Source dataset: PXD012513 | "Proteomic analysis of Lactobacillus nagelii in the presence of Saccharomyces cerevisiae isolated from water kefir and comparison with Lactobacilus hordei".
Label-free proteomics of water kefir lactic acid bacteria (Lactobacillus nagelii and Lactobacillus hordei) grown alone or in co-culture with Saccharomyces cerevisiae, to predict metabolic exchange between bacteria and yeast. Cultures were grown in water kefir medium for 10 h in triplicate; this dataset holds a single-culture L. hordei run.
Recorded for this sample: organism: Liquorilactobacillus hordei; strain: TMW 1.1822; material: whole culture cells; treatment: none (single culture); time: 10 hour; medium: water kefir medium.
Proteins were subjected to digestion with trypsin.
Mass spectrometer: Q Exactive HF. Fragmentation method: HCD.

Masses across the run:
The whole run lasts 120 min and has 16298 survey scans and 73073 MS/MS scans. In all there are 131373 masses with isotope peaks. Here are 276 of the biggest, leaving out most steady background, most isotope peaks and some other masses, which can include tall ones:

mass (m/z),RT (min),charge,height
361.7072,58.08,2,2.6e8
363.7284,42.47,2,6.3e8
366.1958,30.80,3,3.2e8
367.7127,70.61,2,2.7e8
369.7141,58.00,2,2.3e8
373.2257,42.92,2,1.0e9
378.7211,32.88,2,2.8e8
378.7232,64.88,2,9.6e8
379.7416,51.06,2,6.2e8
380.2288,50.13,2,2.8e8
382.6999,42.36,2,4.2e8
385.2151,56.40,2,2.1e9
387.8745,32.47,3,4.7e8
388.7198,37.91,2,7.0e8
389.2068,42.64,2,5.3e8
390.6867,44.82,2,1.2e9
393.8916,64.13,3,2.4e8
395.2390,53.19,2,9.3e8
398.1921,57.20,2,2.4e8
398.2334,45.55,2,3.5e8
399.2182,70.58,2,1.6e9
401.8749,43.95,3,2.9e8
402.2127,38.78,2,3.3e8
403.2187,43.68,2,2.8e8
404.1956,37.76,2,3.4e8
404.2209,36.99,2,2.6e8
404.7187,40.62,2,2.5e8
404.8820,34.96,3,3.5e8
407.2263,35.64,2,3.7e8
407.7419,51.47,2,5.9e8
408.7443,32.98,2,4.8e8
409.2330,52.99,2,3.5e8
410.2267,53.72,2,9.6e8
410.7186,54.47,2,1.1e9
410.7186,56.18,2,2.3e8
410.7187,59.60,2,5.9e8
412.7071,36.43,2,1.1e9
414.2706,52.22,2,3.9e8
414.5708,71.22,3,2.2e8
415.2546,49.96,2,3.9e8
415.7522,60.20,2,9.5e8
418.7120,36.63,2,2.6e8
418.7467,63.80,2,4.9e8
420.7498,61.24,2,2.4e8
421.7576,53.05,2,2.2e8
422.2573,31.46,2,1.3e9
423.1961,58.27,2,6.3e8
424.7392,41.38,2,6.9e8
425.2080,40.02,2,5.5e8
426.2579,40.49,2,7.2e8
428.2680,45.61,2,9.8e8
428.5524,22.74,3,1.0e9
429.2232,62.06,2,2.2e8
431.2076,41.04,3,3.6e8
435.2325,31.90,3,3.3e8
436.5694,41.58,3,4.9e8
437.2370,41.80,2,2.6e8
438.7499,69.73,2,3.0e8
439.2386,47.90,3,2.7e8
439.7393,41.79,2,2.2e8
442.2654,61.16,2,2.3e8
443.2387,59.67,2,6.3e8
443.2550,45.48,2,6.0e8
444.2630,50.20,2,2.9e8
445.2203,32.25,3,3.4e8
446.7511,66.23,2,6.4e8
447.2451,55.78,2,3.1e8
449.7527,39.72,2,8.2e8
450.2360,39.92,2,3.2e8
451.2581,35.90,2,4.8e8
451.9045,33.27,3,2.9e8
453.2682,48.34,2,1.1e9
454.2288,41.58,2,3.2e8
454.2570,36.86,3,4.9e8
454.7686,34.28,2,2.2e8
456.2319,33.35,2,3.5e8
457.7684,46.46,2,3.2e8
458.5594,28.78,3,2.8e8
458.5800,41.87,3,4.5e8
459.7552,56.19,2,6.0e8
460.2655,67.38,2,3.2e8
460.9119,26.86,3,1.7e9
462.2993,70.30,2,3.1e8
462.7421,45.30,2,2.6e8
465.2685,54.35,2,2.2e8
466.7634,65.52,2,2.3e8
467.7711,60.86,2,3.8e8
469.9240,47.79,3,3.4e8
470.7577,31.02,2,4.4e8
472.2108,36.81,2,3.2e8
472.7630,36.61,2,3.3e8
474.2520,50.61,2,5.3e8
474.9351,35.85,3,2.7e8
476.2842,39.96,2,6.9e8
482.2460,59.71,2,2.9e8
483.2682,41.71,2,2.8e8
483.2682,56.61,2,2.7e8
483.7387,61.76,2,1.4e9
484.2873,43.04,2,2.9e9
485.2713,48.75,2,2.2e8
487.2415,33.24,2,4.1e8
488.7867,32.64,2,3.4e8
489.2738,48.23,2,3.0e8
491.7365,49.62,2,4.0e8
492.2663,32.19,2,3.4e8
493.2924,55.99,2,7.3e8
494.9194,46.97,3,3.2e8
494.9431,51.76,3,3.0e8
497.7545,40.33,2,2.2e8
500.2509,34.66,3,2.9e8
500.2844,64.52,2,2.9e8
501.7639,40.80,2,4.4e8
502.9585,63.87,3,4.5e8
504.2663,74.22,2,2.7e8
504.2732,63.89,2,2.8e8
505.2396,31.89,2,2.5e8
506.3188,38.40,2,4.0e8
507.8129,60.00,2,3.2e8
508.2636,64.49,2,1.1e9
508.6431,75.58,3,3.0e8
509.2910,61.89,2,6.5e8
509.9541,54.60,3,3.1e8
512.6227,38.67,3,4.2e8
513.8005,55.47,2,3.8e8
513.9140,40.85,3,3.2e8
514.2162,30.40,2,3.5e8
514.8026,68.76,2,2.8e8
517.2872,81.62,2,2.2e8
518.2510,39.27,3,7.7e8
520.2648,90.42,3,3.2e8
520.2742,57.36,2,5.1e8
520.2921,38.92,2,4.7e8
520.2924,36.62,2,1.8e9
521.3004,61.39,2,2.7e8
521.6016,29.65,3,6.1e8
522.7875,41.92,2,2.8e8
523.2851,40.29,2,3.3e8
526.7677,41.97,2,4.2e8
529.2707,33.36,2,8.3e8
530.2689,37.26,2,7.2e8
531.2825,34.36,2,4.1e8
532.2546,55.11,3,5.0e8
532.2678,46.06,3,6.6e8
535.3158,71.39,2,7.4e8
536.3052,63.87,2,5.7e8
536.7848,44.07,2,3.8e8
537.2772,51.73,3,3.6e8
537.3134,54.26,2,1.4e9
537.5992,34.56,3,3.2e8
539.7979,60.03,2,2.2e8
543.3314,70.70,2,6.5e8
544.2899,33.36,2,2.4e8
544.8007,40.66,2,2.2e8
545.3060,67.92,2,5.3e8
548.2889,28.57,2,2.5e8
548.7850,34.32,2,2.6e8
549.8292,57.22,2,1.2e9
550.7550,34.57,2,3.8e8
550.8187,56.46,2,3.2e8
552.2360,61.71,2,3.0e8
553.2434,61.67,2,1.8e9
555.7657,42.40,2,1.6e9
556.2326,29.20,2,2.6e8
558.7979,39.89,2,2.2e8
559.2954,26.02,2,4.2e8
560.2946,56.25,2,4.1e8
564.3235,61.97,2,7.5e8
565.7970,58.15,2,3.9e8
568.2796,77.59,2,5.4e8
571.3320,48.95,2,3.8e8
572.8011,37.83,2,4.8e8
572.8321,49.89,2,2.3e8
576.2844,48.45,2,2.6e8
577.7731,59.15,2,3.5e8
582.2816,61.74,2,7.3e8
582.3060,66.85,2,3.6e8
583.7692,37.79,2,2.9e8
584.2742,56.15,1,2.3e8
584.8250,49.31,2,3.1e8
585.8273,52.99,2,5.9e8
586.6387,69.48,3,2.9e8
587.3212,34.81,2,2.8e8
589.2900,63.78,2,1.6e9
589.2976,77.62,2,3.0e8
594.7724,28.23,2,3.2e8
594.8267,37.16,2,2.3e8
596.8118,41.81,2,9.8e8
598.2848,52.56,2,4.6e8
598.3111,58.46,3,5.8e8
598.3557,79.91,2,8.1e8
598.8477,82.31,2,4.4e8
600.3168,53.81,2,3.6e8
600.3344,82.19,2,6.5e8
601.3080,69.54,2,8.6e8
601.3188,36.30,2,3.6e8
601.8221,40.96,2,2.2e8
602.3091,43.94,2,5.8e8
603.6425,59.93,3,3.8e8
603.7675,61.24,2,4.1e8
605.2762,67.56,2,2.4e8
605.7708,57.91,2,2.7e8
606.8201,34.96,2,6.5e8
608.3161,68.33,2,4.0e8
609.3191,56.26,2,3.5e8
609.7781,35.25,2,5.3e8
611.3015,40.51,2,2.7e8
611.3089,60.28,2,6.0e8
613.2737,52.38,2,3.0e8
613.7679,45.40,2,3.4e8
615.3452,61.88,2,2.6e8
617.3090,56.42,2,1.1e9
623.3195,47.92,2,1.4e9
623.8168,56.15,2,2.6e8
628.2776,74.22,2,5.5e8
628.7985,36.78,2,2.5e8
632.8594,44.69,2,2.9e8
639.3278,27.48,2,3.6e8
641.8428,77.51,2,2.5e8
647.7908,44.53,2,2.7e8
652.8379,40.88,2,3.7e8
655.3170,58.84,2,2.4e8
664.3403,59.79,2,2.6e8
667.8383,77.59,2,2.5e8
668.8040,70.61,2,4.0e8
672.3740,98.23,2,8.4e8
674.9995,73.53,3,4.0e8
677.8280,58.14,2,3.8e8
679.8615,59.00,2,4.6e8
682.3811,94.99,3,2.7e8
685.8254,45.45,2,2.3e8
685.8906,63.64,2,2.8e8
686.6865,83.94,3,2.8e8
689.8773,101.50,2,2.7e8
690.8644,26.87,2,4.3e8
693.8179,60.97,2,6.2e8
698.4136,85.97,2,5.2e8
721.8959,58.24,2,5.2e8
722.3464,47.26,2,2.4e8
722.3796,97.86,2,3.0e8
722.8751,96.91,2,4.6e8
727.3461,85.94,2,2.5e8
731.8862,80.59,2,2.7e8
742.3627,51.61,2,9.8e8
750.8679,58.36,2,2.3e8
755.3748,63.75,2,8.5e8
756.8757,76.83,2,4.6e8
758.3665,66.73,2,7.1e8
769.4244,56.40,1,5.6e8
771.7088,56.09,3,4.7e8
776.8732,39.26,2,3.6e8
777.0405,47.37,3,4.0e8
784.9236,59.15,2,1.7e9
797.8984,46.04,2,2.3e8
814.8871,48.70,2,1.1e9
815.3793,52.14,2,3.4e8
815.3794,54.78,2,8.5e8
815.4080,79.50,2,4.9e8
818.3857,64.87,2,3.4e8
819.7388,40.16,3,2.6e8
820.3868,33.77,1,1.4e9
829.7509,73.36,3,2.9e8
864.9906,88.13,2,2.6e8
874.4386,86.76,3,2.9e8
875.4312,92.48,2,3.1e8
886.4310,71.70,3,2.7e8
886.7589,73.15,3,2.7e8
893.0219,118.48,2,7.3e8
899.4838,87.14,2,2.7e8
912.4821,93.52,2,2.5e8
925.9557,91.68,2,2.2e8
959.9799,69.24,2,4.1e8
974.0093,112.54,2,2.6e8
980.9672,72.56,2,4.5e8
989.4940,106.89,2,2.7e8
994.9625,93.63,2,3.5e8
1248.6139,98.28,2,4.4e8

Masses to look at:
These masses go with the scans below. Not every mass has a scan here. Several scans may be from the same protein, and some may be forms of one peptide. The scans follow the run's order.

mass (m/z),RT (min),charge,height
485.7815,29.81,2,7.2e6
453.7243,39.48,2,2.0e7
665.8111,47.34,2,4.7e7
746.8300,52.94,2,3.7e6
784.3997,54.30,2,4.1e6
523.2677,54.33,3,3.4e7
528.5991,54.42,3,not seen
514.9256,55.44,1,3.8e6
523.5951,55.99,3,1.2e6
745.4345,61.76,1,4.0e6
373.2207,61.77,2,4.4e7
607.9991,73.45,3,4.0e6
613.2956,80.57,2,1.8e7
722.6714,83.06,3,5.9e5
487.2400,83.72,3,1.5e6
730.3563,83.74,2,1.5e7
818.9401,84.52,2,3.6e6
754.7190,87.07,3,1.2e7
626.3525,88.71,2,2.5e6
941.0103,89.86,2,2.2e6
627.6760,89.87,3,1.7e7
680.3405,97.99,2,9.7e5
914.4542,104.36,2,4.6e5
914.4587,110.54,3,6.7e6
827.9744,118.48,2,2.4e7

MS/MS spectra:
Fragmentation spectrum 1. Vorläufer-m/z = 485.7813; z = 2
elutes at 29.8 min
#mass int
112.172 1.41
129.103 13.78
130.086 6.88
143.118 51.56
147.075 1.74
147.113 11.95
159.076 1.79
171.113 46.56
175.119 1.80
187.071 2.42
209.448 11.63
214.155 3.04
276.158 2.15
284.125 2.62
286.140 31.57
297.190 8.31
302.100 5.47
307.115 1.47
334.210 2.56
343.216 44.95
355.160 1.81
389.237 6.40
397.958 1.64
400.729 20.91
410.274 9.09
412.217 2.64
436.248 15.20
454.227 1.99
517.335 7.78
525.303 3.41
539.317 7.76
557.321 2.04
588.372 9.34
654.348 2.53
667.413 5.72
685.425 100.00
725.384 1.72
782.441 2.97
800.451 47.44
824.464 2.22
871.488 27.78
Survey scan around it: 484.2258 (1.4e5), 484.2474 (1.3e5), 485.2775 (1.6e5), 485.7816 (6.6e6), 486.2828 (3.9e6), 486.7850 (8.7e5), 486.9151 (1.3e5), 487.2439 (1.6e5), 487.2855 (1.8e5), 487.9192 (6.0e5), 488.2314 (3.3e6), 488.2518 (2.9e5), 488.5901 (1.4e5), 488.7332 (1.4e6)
Fragment annotation:
* 685.425 = y6+
* 143.118 = a2+
* 800.451 = y7+
* 171.113 = b2+
* 343.216 = y6++
* 286.140 = b3+
* 871.488 = y8+
* 400.729 = y7++
* 436.248 = y8++
* 129.103 = y1-H2O+
* 147.113 = y1+
* 588.372 = y5+
* 410.274 = PAKL internal
* 297.190 = PAK internal
* 517.335 = y4+
* 539.317 = PAKLE internal
* 130.086 = y1-NH3+
* 389.237 = y3+
* 667.413 = y6-H2O+
* 782.441 = y7-H2O+
* 412.217 = DPAK internal
* 284.125 = ADP internal
* 334.210 = y6-H2O++
* 187.071 = AD internal
* 276.158 = y2+
* 454.227 = b5+
* 355.160 = ADPA internal
* 159.076 = AD-CO internal
Rank 1: VADPAKLEK
Reliability: 0.99
Other candidates: -
Source protein: Leucine--tRNA ligase (leuS, A0A3Q8C9T9, Liquorilactobacillus hordei)

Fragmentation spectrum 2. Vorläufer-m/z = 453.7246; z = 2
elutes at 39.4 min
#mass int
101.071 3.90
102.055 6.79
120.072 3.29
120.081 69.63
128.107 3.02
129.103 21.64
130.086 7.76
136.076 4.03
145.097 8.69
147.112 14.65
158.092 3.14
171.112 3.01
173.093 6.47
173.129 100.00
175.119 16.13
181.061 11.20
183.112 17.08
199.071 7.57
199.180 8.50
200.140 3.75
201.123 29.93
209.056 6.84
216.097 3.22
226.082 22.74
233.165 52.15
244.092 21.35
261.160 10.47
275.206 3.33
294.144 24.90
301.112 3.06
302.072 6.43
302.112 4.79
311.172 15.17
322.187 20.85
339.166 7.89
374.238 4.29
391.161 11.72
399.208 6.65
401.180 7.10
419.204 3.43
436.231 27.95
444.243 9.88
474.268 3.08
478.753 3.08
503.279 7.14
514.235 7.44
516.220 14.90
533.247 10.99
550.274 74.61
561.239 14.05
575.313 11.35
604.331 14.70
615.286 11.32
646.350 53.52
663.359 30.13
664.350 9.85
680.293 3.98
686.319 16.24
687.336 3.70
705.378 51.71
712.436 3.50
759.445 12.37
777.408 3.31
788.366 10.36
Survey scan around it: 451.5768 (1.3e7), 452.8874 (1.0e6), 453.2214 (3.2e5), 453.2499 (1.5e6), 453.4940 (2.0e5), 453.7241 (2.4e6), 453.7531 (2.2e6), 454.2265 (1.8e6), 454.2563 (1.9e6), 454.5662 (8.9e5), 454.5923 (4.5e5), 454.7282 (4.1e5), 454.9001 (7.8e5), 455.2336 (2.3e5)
Fragment annotation:
* 550.274 = y4+
* 120.081 = immonium F
* 663.359 = y5+
* 436.231 = y3+
* 226.082 = b2-H2O+
* 244.092 = b2+
* 322.187 = y2+
* 175.119 = y1+
* 533.247 = y4-NH3+
* 339.166 = b3-H2O+
* 102.055 = a1+
* 419.204 = y3-NH3+
* 777.408 = y6+
* 216.097 = a2+
* 158.092 = y1-NH3+
Rank 1: ENINNFR
Reliability: 0.99
Other candidates: -
Source protein: Leucine--tRNA ligase (leuS, A0A3Q8C9T9, Liquorilactobacillus hordei)

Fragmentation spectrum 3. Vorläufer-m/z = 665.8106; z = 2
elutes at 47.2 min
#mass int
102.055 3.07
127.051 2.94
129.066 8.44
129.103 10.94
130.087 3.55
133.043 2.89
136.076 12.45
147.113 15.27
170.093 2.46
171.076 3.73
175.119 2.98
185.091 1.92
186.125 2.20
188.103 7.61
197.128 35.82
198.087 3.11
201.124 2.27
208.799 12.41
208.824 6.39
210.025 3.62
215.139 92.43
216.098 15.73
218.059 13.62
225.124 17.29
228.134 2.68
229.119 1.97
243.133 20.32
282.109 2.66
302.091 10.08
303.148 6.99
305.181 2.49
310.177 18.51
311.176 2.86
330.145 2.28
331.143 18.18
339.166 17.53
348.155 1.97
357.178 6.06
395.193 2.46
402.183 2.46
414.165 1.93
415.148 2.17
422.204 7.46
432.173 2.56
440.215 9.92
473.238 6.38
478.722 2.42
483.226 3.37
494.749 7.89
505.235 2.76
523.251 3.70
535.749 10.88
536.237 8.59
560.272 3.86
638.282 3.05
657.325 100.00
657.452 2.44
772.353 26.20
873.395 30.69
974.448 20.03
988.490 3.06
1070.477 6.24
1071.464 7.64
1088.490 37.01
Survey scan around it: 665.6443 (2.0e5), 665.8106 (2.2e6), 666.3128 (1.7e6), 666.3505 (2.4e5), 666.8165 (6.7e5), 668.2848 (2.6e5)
Fragment annotation:
* 657.325 = y5+
* 215.139 = a2+
* 1088.490 = y9+
* 873.395 = y7+
* 772.353 = y6+
* 243.133 = b2+
* 974.448 = y8+
* 310.177 = y2+
* 339.166 = b3-H2O+
* 225.124 = b2-H2O+
* 216.098 = NT internal
* 147.113 = y1+
* 136.076 = immonium Y
* 129.103 = y1-H2O+
* 535.749 = y9-H2O++
* 440.215 = b4-H2O+
* 536.237 = y9-NH3++
* 1071.464 = y9-NH3+
* 188.103 = NT-CO internal
* 473.238 = y3+
* 1070.477 = y9-H2O+
* 357.178 = b3+
* 560.272 = y4+
* 130.087 = y1-NH3+
* 198.087 = NT-H2O internal
* 102.055 = a1+
* 228.134 = IN internal
* 432.173 = NTTD internal
* 478.722 = y8-H2O++
* 330.145 = PSY-H2O internal
* 348.155 = PSY internal
* 414.165 = SYY internal
* 185.091 = PS internal
Rank 1: EINTTDPSYYK
Reliability: 0.99
Other candidates: -
Source protein: Leucine--tRNA ligase (leuS, A0A3Q8C9T9, Liquorilactobacillus hordei)

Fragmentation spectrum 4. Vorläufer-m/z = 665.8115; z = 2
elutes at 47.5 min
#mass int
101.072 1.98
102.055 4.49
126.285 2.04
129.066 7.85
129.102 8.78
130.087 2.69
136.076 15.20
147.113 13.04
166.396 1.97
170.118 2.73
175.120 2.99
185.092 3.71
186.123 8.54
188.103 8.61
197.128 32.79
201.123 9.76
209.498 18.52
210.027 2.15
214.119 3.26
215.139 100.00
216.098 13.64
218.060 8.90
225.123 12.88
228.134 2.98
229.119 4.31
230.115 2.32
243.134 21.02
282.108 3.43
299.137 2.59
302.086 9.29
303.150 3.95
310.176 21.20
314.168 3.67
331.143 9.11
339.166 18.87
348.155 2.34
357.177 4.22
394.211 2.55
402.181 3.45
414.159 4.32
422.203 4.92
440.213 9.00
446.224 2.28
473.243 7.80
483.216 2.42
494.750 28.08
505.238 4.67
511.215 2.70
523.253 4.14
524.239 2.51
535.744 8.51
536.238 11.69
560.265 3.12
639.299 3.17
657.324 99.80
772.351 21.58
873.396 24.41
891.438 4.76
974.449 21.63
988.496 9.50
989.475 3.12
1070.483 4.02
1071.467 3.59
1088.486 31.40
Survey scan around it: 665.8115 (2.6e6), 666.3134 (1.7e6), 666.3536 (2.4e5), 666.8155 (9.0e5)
Same precursor as scan 3 and at about the same time. Recurring here: scan 3's y2+, y3+, y4+, y5+, y6+, y7+, y8+ and y9+.
Fragment annotation:
* 215.139 = a2+
* 657.324 = y5+
* 1088.486 = y9+
* 873.396 = y7+
* 974.449 = y8+
* 772.351 = y6+
* 310.176 = y2+
* 243.134 = b2+
* 339.166 = b3-H2O+
* 136.076 = immonium Y
* 216.098 = NT internal
* 147.113 = y1+
* 225.123 = b2-H2O+
* 536.238 = y9-NH3++
* 440.213 = b4-H2O+
* 129.102 = y1-H2O+
* 188.103 = NT-CO internal
* 535.744 = y9-H2O++
* 473.243 = y3+
* 102.055 = a1+
* 357.177 = b3+
* 1070.483 = y9-H2O+
* 185.092 = PS internal
* 1071.467 = y9-NH3+
* 560.265 = y4+
* 228.134 = IN internal
* 511.215 = PSYY internal
* 130.087 = y1-NH3+
* 348.155 = PSY internal
Rank 1: EINTTDPSYYK
Reliability: 0.99
Other candidates: -
Source protein: Leucine--tRNA ligase (leuS, A0A3Q8C9T9, Liquorilactobacillus hordei)

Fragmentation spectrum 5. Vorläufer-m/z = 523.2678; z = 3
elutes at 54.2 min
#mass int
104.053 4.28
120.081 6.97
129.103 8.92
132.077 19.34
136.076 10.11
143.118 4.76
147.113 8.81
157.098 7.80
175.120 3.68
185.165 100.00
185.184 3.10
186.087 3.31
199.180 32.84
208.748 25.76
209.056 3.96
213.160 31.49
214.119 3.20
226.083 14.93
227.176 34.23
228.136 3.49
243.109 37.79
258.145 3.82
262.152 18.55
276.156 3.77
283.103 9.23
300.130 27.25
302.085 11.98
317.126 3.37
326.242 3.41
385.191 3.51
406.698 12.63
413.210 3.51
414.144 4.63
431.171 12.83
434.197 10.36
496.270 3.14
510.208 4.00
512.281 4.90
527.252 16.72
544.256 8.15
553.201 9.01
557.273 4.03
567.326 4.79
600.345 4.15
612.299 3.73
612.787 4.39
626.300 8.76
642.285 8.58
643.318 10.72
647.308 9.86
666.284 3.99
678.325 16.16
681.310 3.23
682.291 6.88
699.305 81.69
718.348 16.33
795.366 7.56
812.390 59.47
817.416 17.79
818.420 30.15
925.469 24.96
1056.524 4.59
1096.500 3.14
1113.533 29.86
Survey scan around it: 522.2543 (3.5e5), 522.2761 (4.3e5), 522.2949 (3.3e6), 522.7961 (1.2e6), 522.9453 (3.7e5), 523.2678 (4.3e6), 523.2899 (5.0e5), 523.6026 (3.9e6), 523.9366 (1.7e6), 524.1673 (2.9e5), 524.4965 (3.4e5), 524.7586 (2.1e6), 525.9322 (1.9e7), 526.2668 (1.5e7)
Fragment annotation:
* 185.165 = a2+
* 699.305 = y6+
* 812.390 = y7+
* 243.109 = NQ internal
* 227.176 = IL internal
* 199.180 = IL-CO internal
* 213.160 = b2+
* 1113.533 = y10+
* 300.130 = NQG internal
* 925.469 = y8+
* 527.252 = y4+
* 678.325 = y12++
* 431.171 = NQGM internal
* 406.698 = y7++
* 643.318 = b6+
* 129.103 = y1-H2O+
* 147.113 = y1+
* 626.300 = b6-NH3+
* 642.285 = y5+
* 795.366 = y7-NH3+
* 682.291 = y6-NH3+
* 512.281 = b5+
* 1056.524 = y9+
* 612.787 = y11-NH3++
* 104.053 = immonium M
* 557.273 = y10++
* 258.145 = y2-H2O+
* 276.156 = y2+
* 612.299 = y11-H2O++
* 413.210 = y3+
* 317.126 = QGM internal
* 186.087 = QG internal
* 214.119 = VN internal
* 1096.500 = y10-NH3+
Rank 1: LVNQGMILGDNHEK
Reliability: 0.99
Other candidates: -
Source protein: Leucine--tRNA ligase (leuS, A0A3Q8C9T9, Liquorilactobacillus hordei)

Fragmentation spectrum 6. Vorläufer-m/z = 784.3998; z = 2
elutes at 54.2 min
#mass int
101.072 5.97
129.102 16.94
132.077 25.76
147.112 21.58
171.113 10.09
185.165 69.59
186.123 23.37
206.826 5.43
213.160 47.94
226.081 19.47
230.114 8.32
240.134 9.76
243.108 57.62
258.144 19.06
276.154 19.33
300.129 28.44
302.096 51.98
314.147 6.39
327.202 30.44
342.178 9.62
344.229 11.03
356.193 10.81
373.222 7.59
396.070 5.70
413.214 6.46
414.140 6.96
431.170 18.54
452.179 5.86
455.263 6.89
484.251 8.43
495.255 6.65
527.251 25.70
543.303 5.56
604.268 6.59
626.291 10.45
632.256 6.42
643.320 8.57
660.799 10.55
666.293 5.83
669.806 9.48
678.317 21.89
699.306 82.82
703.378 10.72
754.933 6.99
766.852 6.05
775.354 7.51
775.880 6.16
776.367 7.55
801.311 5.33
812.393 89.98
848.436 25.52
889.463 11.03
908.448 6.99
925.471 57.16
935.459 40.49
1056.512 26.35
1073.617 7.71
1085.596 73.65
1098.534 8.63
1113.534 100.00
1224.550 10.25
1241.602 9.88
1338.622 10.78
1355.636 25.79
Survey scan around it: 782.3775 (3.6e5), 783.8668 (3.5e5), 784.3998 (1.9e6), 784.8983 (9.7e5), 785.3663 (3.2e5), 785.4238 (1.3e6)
Same neutral mass as scan 5, at another charge and at about the same time. Shared peaks include that scan's y3+, y4+, y6+, y7+, y8+, y9+, y10+ and y12++.
Fragment annotation:
* 1113.534 = y10+
* 812.393 = y7+
* 699.306 = y6+
* 185.165 = a2+
* 243.108 = NQ internal
* 925.471 = y8+
* 213.160 = b2+
* 327.202 = b3+
* 300.129 = NQG internal
* 1056.512 = y9+
* 1355.636 = y12+
* 527.251 = y4+
* 678.317 = y12++
* 147.112 = y1+
* 276.154 = y2+
* 258.144 = y2-H2O+
* 431.170 = NQGM internal
* 129.102 = y1-H2O+
* 1338.622 = y12-NH3+
* 626.291 = b6-NH3+
* 171.113 = LG internal
* 1241.602 = y11+
* 342.178 = VNQ internal
* 669.806 = y12-NH3++
* 643.320 = b6+
* 908.448 = y8-NH3+
* 455.263 = b4+
* 495.255 = b5-NH3+
* 413.214 = y3+
* 775.880 = parent-NH3++
* 101.072 = immonium Q
Rank 1: LVNQGMILGDNHEK
Reliability: 0.99
Other candidates: -
Source protein: Leucine--tRNA ligase (leuS, A0A3Q8C9T9, Liquorilactobacillus hordei)

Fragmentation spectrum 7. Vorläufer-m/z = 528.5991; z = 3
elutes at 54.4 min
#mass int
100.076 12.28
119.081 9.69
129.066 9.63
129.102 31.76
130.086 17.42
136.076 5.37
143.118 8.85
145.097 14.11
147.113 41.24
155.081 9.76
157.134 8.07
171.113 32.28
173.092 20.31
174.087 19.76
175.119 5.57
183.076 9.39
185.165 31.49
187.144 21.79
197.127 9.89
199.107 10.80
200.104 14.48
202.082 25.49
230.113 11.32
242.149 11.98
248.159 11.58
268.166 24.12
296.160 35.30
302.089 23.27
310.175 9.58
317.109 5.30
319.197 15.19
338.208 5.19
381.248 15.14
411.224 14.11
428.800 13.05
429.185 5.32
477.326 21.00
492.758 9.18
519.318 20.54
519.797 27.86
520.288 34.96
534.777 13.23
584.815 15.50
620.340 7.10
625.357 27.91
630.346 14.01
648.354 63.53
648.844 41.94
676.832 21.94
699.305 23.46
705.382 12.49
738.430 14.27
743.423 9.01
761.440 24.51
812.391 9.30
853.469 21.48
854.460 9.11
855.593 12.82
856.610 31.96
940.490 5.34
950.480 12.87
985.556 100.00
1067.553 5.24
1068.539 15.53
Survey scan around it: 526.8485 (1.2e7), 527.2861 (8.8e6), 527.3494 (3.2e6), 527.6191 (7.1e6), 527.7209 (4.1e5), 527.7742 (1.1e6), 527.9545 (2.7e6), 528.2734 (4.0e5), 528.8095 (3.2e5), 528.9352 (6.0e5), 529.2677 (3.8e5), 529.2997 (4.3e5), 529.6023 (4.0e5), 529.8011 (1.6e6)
Compared with scan 6, the neutral mass is about 15.99 Da heavier. Recurring here: that scan's y1+, y6+ and y7+.
Fragment annotation:
* 147.113 = y1+
* 129.102 = y1-H2O+
* 185.165 = a2+
* 699.305 = y6+
* 130.086 = y1-NH3+
* 310.175 = b3-NH3+
* 812.391 = y7+
Rank 1: LVNQGM[Oxidation]ILGDNHEK
Reliability: 0.60
Other candidates: -
Source protein: Leucine--tRNA ligase (leuS, A0A3Q8C9T9, Liquorilactobacillus hordei), if the peptide is right

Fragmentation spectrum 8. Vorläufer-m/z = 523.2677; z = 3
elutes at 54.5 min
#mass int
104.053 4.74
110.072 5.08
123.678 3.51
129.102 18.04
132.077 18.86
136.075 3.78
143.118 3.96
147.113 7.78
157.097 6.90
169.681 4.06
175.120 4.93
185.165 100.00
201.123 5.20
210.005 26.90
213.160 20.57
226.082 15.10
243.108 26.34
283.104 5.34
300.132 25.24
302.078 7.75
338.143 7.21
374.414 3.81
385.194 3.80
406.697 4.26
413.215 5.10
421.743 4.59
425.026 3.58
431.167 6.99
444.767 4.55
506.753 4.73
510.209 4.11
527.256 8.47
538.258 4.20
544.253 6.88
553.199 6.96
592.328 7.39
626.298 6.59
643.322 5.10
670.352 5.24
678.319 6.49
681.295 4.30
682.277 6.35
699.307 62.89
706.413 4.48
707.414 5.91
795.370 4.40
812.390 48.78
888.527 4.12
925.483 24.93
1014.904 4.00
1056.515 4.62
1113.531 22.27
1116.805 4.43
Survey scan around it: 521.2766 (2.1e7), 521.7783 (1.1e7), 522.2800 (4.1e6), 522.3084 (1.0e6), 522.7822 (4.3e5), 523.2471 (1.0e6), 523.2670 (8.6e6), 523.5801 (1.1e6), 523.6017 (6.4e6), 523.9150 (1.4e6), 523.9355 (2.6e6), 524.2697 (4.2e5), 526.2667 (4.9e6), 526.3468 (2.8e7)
The same precursor as scan 5 and at about the same time. Recurring here: that scan's y4+, y6+, y7+, y7++, y8+, y9+, y10+ and y12++.
Fragment annotation:
* 185.165 = a2+
* 699.307 = y6+
* 812.390 = y7+
* 243.108 = NQ internal
* 300.132 = NQG internal
* 925.483 = y8+
* 1113.531 = y10+
* 213.160 = b2+
* 129.102 = y1-H2O+
* 527.256 = y4+
* 147.113 = y1+
* 431.167 = NQGM internal
* 626.298 = b6-NH3+
* 678.319 = y12++
* 682.277 = y6-NH3+
* 643.322 = b6+
* 413.215 = y3+
* 110.072 = immonium H
* 104.053 = immonium M
* 1056.515 = y9+
* 795.370 = y7-NH3+
* 681.295 = y6-H2O+
* 406.697 = y7++
Rank 1: LVNQGMILGDNHEK
Reliability: 0.99
Other candidates: -
Source protein: Leucine--tRNA ligase (leuS, A0A3Q8C9T9, Liquorilactobacillus hordei)

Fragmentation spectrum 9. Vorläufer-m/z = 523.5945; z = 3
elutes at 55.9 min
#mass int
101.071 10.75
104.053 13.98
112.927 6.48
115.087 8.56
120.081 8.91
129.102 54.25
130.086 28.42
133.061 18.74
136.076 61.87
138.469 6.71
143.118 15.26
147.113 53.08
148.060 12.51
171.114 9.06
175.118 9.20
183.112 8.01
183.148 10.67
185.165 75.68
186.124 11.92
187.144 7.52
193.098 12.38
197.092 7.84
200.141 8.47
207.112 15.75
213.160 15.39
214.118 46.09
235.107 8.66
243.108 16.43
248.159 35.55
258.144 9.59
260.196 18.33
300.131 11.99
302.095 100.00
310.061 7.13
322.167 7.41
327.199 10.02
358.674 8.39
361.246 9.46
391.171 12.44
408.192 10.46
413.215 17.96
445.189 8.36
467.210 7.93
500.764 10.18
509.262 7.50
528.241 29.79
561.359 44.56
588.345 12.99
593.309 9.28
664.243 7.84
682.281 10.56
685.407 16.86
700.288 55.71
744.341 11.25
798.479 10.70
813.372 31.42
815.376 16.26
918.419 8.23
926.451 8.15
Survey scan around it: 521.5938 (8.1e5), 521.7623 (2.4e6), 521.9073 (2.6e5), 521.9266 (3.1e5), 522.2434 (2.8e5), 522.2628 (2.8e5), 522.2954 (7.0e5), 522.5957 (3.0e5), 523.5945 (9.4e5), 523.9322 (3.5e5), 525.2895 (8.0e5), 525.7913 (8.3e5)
Relative to scan 6, this peptide measures about 0.98 Da heavier. Recurring here: that scan's b2+, b3+, y1+ and y3+. Moved by the same mass: that scan's y4+ to 528.241, y6+ to 700.288, y7+ to 813.372, y8+ to 926.451.
Fragment annotation:
* 185.165 = a2+
* 700.288 = y6+
* 129.102 = y1-H2O+
* 147.113 = y1+
* 813.372 = y7+
* 528.241 = y4+
* 130.086 = y1-NH3+
* 413.215 = y3+
* 207.112 = y3++
* 213.160 = b2+
* 104.053 = immonium M
* 300.131 = NQG internal
* 101.071 = immonium Q
* 682.281 = y6-H2O+
* 327.199 = b3+
* 258.144 = y2-H2O+
* 926.451 = y8+
Rank 1: LVNQGMILGDN[Deamidated]HEK
Reliability: 0.99
Other candidates: -
Source protein: Leucine--tRNA ligase (leuS, A0A3Q8C9T9, Liquorilactobacillus hordei)

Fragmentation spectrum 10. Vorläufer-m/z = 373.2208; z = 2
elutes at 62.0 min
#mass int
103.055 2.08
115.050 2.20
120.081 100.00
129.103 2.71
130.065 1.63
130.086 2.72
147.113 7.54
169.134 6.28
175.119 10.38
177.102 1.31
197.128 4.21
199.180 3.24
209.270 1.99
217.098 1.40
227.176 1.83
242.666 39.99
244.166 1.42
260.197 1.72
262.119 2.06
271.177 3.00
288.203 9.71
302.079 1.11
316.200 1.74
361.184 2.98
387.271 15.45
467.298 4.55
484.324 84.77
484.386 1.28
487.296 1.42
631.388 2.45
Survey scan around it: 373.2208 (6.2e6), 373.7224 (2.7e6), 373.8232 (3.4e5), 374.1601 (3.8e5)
Fragment annotation:
* 120.081 = immonium F
* 484.324 = y4+
* 242.666 = y4++
* 387.271 = y3+
* 175.119 = y1+
* 288.203 = y2+
* 169.134 = PV-CO internal
* 467.298 = y4-NH3+
* 197.128 = PV internal
* 271.177 = y2-NH3+
* 631.388 = y5+
* 115.050 = b2+
* 262.119 = b3+
* 316.200 = y5++
Rank 1: GGFPVIR
Reliability: 0.99
Other candidates: -
Source protein: Leucine--tRNA ligase (leuS, A0A3Q8C9T9, Liquorilactobacillus hordei)

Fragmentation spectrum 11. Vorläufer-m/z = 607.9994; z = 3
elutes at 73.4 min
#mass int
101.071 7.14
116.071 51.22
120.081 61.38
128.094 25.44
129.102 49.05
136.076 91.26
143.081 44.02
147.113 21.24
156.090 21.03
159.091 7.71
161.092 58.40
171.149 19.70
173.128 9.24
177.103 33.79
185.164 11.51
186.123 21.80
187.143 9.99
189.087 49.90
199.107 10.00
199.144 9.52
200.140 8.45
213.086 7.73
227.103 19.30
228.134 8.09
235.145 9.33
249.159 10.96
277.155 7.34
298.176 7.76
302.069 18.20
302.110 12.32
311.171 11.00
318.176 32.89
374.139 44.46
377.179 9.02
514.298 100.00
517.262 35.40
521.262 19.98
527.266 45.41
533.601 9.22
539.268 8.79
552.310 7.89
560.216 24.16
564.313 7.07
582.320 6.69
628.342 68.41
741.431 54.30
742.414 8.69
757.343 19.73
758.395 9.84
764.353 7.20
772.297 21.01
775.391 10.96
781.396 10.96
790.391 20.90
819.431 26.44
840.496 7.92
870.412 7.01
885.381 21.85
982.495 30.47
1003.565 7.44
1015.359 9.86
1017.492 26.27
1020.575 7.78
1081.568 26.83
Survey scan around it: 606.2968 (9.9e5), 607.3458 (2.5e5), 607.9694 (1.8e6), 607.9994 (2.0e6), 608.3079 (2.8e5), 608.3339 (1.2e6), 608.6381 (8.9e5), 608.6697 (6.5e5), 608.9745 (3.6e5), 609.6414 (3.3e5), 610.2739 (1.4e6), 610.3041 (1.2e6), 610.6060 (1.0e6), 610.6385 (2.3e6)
Fragment annotation:
* 514.298 = y5+
* 136.076 = immonium Y
* 628.342 = y6+
* 120.081 = immonium F
* 741.431 = y7+
* 129.102 = y1-H2O+
* 318.176 = y3+
* 982.495 = b10+
* 1081.568 = b11+
* 819.431 = b9+
* 186.123 = b2+
* 147.113 = y1+
* 311.171 = NPV internal
* 377.179 = FTGA internal
* 840.496 = y8+
* 1003.565 = y9+
Rank 1: GKTGVFTGAYVINPVNGK
Reliability: 0.90
Other candidates: -
Source protein: Leucine--tRNA ligase (leuS, A0A3Q8C9T9, Liquorilactobacillus hordei)

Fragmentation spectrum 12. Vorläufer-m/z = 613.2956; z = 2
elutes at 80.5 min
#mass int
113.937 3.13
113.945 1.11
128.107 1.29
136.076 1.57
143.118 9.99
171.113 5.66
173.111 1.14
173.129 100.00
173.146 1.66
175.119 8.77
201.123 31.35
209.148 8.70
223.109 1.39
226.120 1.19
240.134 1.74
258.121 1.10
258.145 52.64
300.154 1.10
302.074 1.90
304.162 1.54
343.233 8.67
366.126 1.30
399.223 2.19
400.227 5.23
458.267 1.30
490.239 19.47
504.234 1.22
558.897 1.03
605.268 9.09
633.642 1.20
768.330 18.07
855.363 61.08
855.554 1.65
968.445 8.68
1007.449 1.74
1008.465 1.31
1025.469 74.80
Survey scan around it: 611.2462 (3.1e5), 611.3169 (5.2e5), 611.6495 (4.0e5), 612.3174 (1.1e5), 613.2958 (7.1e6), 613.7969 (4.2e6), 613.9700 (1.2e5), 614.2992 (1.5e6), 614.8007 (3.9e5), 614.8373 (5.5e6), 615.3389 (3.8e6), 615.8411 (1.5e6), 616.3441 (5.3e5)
Fragment annotation:
* 173.129 = a2+
* 1025.469 = y8+
* 855.363 = y6+
* 258.145 = b3+
* 201.123 = b2+
* 490.239 = y3+
* 768.330 = y5+
* 143.118 = LG-CO internal
* 605.268 = y4+
* 175.119 = y1+
* 968.445 = y7+
* 171.113 = LG internal
* 240.134 = b3-H2O+
* 1007.449 = y8-H2O+
* 136.076 = immonium Y
* 304.162 = y2+
* 504.234 = y8-H2O++
Rank 1: SLGLSYDWER
Reliability: 0.99
Other candidates: -
Source protein: Leucine--tRNA ligase (leuS, A0A3Q8C9T9, Liquorilactobacillus hordei)

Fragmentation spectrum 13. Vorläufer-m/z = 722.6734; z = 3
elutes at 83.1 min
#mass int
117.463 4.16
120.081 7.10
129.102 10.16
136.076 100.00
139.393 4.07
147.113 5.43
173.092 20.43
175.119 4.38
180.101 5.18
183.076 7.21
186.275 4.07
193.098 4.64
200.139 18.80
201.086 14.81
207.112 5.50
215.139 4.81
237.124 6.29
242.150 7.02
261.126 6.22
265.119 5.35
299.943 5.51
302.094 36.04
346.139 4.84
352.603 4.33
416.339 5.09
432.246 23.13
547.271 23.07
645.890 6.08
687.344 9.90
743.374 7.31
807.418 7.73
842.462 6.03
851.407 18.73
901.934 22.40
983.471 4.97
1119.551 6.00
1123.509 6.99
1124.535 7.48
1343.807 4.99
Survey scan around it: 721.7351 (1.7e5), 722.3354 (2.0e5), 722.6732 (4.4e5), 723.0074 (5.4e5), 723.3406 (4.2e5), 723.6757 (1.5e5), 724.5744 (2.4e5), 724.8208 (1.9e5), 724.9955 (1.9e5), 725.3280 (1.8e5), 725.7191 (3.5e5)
Fragment annotation:
* 136.076 = immonium Y
* 432.246 = y4+
* 547.271 = y5+
* 901.934 = y17++
* 173.092 = a2+
* 851.407 = y16++
* 201.086 = b2+
* 129.102 = y1-H2O+
* 687.344 = y12++
* 807.418 = y7+
* 183.076 = b2-H2O+
* 120.081 = immonium F
* 1123.509 = y10+
* 237.124 = YT-CO internal
* 147.113 = y1+
* 265.119 = YT internal
* 983.471 = y18++
* 346.139 = b3-H2O+
Rank 1: EAYTGDGVHINSDFLN[Deamidated]GLDK
Reliability: 0.90
Other candidates: -
Source protein: Leucine--tRNA ligase (leuS, A0A3Q8C9T9, Liquorilactobacillus hordei)

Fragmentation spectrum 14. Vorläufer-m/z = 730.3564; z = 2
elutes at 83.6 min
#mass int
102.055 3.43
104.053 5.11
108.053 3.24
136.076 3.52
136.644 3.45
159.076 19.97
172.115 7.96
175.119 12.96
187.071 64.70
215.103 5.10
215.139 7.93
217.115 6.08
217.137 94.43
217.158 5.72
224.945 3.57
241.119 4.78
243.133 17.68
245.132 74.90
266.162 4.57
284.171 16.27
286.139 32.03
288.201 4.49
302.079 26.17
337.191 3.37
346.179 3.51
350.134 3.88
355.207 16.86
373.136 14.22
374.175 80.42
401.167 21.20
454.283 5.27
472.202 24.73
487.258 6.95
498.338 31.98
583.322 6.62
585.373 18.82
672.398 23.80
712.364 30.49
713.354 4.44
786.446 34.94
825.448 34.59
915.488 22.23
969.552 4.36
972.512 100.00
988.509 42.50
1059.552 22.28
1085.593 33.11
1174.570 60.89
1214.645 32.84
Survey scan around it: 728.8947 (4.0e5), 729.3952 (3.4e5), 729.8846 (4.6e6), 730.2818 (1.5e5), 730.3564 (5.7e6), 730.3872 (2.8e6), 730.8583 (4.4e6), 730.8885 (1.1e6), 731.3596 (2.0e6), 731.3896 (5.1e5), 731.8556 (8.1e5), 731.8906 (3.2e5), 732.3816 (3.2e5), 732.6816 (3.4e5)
Fragment annotation:
* 187.071 = b2+
* 1174.570 = y10+
* 988.509 = y8+
* 825.448 = y7+
* 286.139 = b3+
* 712.364 = y6+
* 472.202 = b5+
* 1059.552 = y9+
* 401.167 = b4+
* 159.076 = a2+
* 355.207 = y3+
* 284.171 = y2+
* 583.322 = y5+
* 454.283 = y4+
* 266.162 = y2-H2O+
* 350.134 = DAY internal
* 136.076 = immonium Y
* 102.055 = immonium E
Rank 1: DAVDAYIEEVAHK
Reliability: 0.99
Other candidates: -
Source protein: Leucine--tRNA ligase (leuS, A0A3Q8C9T9, Liquorilactobacillus hordei)
Probably co-isolated: MLELGENSSPILR (2+, m/z 729.88): y1+ 175.119, b2+ 245.132, y2+ 288.201, b3+ 374.175, b4+ 487.258, y4+ 498.338, y5+ 585.373, y7+ 786.446, y8+ 915.488, y9+ 972.512, y10+ 1085.593, y11+ 1214.645

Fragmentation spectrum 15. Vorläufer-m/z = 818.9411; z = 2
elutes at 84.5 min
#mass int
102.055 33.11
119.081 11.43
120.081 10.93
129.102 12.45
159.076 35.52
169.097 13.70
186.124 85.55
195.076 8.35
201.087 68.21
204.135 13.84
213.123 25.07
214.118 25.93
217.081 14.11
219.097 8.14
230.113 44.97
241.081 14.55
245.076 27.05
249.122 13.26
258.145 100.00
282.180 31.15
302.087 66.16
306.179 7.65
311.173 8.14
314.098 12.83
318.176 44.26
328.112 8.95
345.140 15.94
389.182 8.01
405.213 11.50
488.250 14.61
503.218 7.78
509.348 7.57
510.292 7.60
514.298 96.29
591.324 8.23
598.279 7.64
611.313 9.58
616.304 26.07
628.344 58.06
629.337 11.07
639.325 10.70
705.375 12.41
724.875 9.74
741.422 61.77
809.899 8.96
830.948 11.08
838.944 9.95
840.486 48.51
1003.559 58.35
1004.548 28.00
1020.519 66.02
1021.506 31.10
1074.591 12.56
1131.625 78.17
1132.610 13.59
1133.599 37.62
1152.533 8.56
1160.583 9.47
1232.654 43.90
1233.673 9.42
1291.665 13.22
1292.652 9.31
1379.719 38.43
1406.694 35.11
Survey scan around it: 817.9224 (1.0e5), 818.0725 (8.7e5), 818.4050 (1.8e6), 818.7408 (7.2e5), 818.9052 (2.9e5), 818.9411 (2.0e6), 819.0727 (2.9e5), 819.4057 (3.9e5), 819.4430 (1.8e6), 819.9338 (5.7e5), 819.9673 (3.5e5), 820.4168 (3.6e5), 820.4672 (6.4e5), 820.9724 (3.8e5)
Compared with scan 11, the neutral mass is about 185.11 Da lighter. Shared peaks include that scan's y3+, y5+, y6+, y7+, y8+ and y9+.
Fragment annotation:
* 258.145 = b3+
* 514.298 = y5+
* 186.124 = y2-H2O+
* 1131.625 = y11+
* 741.422 = y7+
* 1003.559 = y9+
* 628.344 = y6+
* 840.486 = y8+
* 230.113 = TGA internal
* 318.176 = y3+
* 1232.654 = y12+
* 1379.719 = y13+
* 159.076 = b2+
* 616.304 = b7-H2O+
* 214.118 = VN internal
* 488.250 = b5-H2O+
* 204.135 = y2+
* 249.122 = FT internal
* 1074.591 = y10+
* 129.102 = y1-H2O+
* 405.213 = b4+
* 120.081 = immonium F
* 611.313 = y6-NH3+
* 311.173 = NPV internal
Rank 1: TGVFTGAYVINPVNGK
Reliability: 0.99
Other candidates: -
Source protein: Leucine--tRNA ligase (leuS, A0A3Q8C9T9, Liquorilactobacillus hordei)

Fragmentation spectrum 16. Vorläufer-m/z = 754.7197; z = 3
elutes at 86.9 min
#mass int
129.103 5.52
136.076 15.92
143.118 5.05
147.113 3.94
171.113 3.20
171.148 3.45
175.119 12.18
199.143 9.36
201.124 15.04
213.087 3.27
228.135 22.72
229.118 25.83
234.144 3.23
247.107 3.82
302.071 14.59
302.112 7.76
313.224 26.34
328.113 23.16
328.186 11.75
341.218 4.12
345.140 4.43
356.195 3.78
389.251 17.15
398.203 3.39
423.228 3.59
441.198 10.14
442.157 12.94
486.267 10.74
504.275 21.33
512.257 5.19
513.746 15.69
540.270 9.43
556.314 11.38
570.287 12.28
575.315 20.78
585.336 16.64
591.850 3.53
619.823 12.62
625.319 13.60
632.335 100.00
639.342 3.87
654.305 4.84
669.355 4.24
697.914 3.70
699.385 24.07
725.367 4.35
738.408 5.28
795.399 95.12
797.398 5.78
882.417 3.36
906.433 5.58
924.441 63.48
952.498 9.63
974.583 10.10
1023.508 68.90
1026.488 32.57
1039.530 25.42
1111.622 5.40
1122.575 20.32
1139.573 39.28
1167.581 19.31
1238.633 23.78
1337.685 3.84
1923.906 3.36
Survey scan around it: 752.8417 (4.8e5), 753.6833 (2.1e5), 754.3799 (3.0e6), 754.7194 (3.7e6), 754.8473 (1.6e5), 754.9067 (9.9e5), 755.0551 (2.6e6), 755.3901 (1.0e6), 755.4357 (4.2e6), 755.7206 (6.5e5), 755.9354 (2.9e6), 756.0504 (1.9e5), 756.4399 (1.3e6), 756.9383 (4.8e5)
Fragment annotation:
* 632.335 = y6+
* 795.399 = y7+
* 1023.508 = y9+
* 924.441 = y8+
* 1139.573 = b11+
* 1026.488 = b10+
* 229.118 = DI internal
* 699.385 = b7+
* 1238.633 = b12+
* 328.113 = PDD internal
* 504.275 = y4+
* 575.315 = y5+
* 1122.575 = y10+
* 389.251 = y3+
* 585.336 = b6+
* 136.076 = immonium Y
* 513.746 = b10++
* 201.124 = DI-CO internal
* 442.157 = NPDD internal
* 619.823 = b12++
* 570.287 = b11++
* 175.119 = y1+
* 328.186 = DIV internal
* 486.267 = b5+
* 441.198 = PDDI internal
* 540.270 = PDDIV internal
* 199.143 = VV internal
* 906.433 = y8-H2O+
* 512.257 = y9++
* 345.140 = GADT internal
* 725.367 = b14-NH3++
* 669.355 = b13++
* 171.148 = VV-CO internal
* 398.203 = y7++
* 213.087 = PD internal
Rank 1: SKGNVVNPDDIVVEYGADTLR as its M+1 isotope
Reliability: 0.99
Other candidates: -
Source protein: Leucine--tRNA ligase (leuS, A0A3Q8C9T9, Liquorilactobacillus hordei)

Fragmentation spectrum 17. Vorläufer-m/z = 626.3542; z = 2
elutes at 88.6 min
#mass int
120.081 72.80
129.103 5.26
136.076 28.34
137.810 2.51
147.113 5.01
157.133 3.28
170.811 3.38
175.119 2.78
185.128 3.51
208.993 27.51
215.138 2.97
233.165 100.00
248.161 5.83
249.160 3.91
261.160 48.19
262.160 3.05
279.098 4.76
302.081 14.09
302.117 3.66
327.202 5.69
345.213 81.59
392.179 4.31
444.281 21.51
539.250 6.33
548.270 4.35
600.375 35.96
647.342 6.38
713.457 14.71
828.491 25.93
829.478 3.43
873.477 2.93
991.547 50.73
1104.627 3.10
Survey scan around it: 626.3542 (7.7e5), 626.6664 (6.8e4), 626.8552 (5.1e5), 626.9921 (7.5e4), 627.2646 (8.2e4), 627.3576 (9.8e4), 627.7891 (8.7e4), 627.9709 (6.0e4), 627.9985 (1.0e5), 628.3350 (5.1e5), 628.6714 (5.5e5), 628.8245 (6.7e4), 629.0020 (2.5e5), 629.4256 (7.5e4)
Fragment annotation:
* 233.165 = a2+
* 345.213 = y3+
* 120.081 = immonium F
* 991.547 = y9+
* 261.160 = b2+
* 600.375 = y6+
* 136.076 = immonium Y
* 828.491 = y8+
* 444.281 = y4+
* 713.457 = y7+
* 539.250 = b4+
* 248.161 = y2+
* 327.202 = y3-H2O+
* 129.103 = y1-H2O+
* 147.113 = y1+
* 279.098 = YD internal
* 392.179 = LYD internal
* 1104.627 = y10+
Rank 1: FLYDIGVVPTK
Reliability: 0.99
Other candidates: -
Source protein: Leucine--tRNA ligase (leuS, A0A3Q8C9T9, Liquorilactobacillus hordei)

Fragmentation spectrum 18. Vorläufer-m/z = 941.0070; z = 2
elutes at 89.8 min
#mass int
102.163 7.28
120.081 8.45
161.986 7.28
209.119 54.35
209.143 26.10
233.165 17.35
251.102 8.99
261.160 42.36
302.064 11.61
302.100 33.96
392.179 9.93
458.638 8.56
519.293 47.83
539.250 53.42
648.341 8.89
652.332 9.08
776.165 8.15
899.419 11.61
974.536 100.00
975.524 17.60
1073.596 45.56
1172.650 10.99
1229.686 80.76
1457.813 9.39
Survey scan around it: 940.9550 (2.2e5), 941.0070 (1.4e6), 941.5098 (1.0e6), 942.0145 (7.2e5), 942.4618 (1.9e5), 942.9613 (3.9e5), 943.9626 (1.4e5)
Against scan 17, the neutral mass is about 629.31 Da heavier. Shared peaks include scan 17's b2+ and b4+. Moved by the same mass: scan 17's y3+ to 974.536 (y8+ here), y4+ to 1073.596 (y9+ here), y6+ to 1229.686 (y11+ here), y8+ to 1457.813 (y13+ here).
Fragment annotation:
* 974.536 = y8+
* 1229.686 = y11+
* 539.250 = b4+
* 519.293 = y4+
* 1073.596 = y9+
* 261.160 = b2+
* 233.165 = a2+
* 1172.650 = y10+
* 392.179 = LYD internal
* 1457.813 = y13+
* 652.332 = b5+
* 648.341 = y5+
* 120.081 = immonium F
Rank 1: FLYDIGVVPTKEPFQK
Reliability: 0.99
Other candidates: -
Source protein: Leucine--tRNA ligase (leuS, A0A3Q8C9T9, Liquorilactobacillus hordei)

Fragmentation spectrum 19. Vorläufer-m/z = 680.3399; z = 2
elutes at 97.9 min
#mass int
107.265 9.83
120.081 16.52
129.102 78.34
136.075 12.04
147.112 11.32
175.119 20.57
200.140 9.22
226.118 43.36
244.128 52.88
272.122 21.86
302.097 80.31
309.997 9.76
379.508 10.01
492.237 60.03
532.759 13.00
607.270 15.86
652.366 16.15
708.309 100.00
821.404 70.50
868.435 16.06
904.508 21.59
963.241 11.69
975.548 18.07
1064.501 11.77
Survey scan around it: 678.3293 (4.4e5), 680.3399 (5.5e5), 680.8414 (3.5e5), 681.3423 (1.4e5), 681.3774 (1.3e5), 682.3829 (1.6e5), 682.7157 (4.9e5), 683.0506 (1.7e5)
Fragment annotation:
* 708.309 = y5+
* 821.404 = y6+
* 492.237 = y3+
* 244.128 = DK internal
* 175.119 = y1+
* 652.366 = b6+
* 868.435 = b8+
* 607.270 = y4+
* 532.759 = y8++
* 1064.501 = y8+
Rank 1: [Gln->pyro-Glu]-QAIDKITDWMR
Reliability: 0.99
Other candidates: -
Source protein: Leucine--tRNA ligase (leuS, A0A3Q8C9T9, Liquorilactobacillus hordei)

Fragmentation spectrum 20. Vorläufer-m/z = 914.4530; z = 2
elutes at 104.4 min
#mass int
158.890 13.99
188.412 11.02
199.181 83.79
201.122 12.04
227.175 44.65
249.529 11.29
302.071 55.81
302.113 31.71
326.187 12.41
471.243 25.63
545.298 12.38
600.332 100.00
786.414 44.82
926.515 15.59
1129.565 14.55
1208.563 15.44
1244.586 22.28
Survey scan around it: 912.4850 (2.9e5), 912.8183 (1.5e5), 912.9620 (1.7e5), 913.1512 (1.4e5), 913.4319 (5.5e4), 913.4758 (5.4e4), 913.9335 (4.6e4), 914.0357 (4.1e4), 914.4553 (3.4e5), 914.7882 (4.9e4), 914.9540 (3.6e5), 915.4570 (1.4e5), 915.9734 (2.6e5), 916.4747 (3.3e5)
Fragment annotation:
* 600.332 = y5+
* 199.181 = a2+
* 786.414 = y6+
* 227.175 = b2+
* 302.113 = DW internal
* 471.243 = b4+
* 1244.586 = y10+
* 1129.565 = y9+
Rank 1: LIEDLDDLDWPENIK
Reliability: 0.90
Other candidates: -
Source protein: Leucine--tRNA ligase (leuS, A0A3Q8C9T9, Liquorilactobacillus hordei)

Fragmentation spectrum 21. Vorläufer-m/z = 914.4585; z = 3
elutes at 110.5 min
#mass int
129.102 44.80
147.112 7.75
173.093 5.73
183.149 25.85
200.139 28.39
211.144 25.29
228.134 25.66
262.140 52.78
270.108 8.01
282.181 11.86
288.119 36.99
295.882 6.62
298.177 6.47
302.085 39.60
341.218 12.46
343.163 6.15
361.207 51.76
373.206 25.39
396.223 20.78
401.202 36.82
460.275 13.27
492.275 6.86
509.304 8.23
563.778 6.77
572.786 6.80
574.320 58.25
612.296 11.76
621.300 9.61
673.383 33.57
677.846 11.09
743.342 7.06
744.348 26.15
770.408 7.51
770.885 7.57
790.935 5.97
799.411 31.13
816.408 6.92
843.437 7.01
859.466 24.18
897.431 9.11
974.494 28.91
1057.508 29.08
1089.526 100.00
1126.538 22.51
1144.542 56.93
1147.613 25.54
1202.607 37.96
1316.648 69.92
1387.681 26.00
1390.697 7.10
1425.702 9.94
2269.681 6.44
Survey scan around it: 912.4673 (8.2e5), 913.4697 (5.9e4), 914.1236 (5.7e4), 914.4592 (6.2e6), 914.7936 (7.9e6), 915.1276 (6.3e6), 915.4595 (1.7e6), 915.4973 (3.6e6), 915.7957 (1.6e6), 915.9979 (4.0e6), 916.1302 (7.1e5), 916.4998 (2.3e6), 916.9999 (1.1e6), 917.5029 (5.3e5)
Fragment annotation:
* 1089.526 = y9+
* 1316.648 = y11+
* 574.320 = y5+
* 1144.542 = b12+
* 262.140 = y2+
* 361.207 = y3+
* 129.102 = y1-H2O+
* 1202.607 = y10+
* 288.119 = b3+
* 401.202 = b4+
* 673.383 = y6+
* 799.411 = y14++
* 1057.508 = b11+
* 974.494 = y8+
* 200.139 = NL-CO internal
* 1387.681 = y12+
* 183.149 = PL-CO internal
* 228.134 = NL internal
* 373.206 = a4+
* 211.144 = PL internal
* 859.466 = y7+
* 1126.538 = b12-H2O+
* 396.223 = PLAN internal
* 460.275 = y4+
* 282.181 = PLA internal
* 612.296 = b13-H2O++
* 677.846 = b14++
* 1425.702 = b15+
* 621.300 = b13++
* 270.108 = b3-H2O+
* 147.112 = y1+
* 770.408 = b8+
* 572.786 = b12++
* 563.778 = b12-H2O++
* 298.177 = SPL internal
* 343.163 = NLD internal
* 173.093 = b2+
Rank 1: ATDIKPSGTGESPLANLDDWVNVVDK
Reliability: 0.99
Other candidates: -
Source protein: Leucine--tRNA ligase (leuS, A0A3Q8C9T9, Liquorilactobacillus hordei)

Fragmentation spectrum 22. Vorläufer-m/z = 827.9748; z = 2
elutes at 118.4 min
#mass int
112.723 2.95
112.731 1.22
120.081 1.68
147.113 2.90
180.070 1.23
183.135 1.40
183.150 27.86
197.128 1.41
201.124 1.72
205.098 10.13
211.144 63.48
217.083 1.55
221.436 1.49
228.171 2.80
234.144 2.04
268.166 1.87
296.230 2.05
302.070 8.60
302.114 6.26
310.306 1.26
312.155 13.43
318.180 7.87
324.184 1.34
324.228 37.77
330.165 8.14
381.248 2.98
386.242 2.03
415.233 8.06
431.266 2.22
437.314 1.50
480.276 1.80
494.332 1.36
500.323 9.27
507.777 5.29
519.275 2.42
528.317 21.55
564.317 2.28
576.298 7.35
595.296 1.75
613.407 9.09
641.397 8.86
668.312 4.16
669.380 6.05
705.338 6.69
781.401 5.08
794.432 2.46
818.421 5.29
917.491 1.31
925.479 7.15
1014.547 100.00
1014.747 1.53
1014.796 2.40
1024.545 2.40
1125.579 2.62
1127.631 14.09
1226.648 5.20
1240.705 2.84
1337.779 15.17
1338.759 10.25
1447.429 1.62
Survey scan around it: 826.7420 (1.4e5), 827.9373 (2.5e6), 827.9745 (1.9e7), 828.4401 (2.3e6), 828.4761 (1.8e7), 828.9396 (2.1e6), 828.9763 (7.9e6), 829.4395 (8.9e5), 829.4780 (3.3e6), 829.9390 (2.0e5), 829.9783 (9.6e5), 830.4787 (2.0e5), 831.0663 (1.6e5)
Fragment annotation:
* 1014.547 = y10+
* 211.144 = LP internal
* 324.228 = LPI internal
* 183.150 = LP-CO internal
* 528.317 = b5+
* 1337.779 = y13+
* 1127.631 = y11+
* 205.098 = b2+
* 500.323 = a5+
* 613.407 = a6+
* 641.397 = b6+
* 415.233 = b4+
* 318.180 = b3+
* 576.298 = y6+
* 705.338 = y7+
* 669.380 = y13++
* 507.777 = y10++
* 818.421 = y8+
* 381.248 = GLPI internal
* 147.113 = y1+
* 1240.705 = y12+
* 519.275 = y5+
* 564.317 = y11++
* 234.144 = y2+
* 268.166 = GLP internal
* 201.124 = IS internal
* 120.081 = immonium F
* 437.314 = LPII internal
* 197.128 = PV internal
* 917.491 = y9+
Rank 1: FGLPIIPVIEGGDISK
Reliability: 0.99
Other candidates: -
Source protein: Leucine--tRNA ligase (leuS, A0A3Q8C9T9, Liquorilactobacillus hordei)

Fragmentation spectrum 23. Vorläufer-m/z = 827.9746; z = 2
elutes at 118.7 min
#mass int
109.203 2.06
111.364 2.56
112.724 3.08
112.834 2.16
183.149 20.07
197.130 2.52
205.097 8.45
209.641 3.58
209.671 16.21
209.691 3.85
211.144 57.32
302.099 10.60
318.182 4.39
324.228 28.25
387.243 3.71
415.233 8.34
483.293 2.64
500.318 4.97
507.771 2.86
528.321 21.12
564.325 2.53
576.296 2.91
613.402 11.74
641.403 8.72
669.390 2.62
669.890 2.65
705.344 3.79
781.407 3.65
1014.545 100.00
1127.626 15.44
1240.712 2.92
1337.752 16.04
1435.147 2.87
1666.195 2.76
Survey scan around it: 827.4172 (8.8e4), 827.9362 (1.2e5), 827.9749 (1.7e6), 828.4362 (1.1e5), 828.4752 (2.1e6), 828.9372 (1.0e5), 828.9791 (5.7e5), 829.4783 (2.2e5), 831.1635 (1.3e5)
The same precursor as scan 22 and at about the same time. The peaks in common include scan 22's y7+, y10+, y10++, y11+, y11++, y12+, y13+ and y13++.
Fragment annotation:
* 1014.545 = y10+
* 211.144 = LP internal
* 324.228 = LPI internal
* 528.321 = b5+
* 183.149 = LP-CO internal
* 1337.752 = y13+
* 1127.626 = y11+
* 613.402 = a6+
* 641.403 = b6+
* 205.097 = b2+
* 415.233 = b4+
* 318.182 = b3+
* 705.344 = y7+
* 1240.712 = y12+
* 576.296 = y6+
* 507.771 = y10++
* 669.890 = y13++ isotope
* 669.390 = y13++
* 564.325 = y11++
* 197.130 = PV internal
Rank 1: FGLPIIPVIEGGDISK
Reliability: 0.90
Other candidates: -
Source protein: Leucine--tRNA ligase (leuS, A0A3Q8C9T9, Liquorilactobacillus hordei)

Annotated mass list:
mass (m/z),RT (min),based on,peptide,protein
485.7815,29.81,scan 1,VADPAKLEK,leuS
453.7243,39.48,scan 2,ENINNFR,leuS
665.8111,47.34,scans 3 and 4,EINTTDPSYYK,leuS
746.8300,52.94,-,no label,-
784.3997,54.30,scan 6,LVNQGMILGDNHEK,leuS
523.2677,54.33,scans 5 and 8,LVNQGMILGDNHEK,leuS
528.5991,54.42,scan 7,LVNQGM[Oxidation]ILGDNHEK (uncertain),"leuS, if the peptide is right"
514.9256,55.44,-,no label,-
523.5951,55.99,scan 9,LVNQGMILGDN[Deamidated]HEK,leuS
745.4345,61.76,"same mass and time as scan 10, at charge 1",GGFPVIR,leuS
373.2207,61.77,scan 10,GGFPVIR,leuS
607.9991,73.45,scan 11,GKTGVFTGAYVINPVNGK,leuS
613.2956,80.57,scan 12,SLGLSYDWER,leuS
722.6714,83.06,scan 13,EAYTGDGVHINSDFLN[Deamidated]GLDK,leuS
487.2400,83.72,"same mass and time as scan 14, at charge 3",DAVDAYIEEVAHK,leuS
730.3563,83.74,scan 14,DAVDAYIEEVAHK,leuS
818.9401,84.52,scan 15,TGVFTGAYVINPVNGK,leuS
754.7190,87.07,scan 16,SKGNVVNPDDIVVEYGADTLR as its M+1 isotope,leuS
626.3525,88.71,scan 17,FLYDIGVVPTK,leuS
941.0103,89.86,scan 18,FLYDIGVVPTKEPFQK,leuS
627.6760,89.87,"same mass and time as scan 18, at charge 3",FLYDIGVVPTKEPFQK,leuS
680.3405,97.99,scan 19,[Gln->pyro-Glu]-QAIDKITDWMR,leuS
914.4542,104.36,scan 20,LIEDLDDLDWPENIK,leuS
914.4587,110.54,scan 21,ATDIKPSGTGESPLANLDDWVNVVDK,leuS
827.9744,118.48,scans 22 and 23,FGLPIIPVIEGGDISK,leuS

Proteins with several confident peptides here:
- Scans 1, 2, 3, 4, 5, 6, 8, 9, 10, 11, 12, 13, 14, 15, 16, 17, 18, 19, 20, 21, 22 and 23: 17 peptides of Leucine--tRNA ligase (leuS, A0A3Q8C9T9, Liquorilactobacillus hordei). These scans cover residues 102-108, 113-133, 178-184, 201-215, 277-289, 300-317, 353-388, 390-400, 453-478, 512-520, 547-576 and 580-600 of its 804 residues. Scan 7 may belong here too.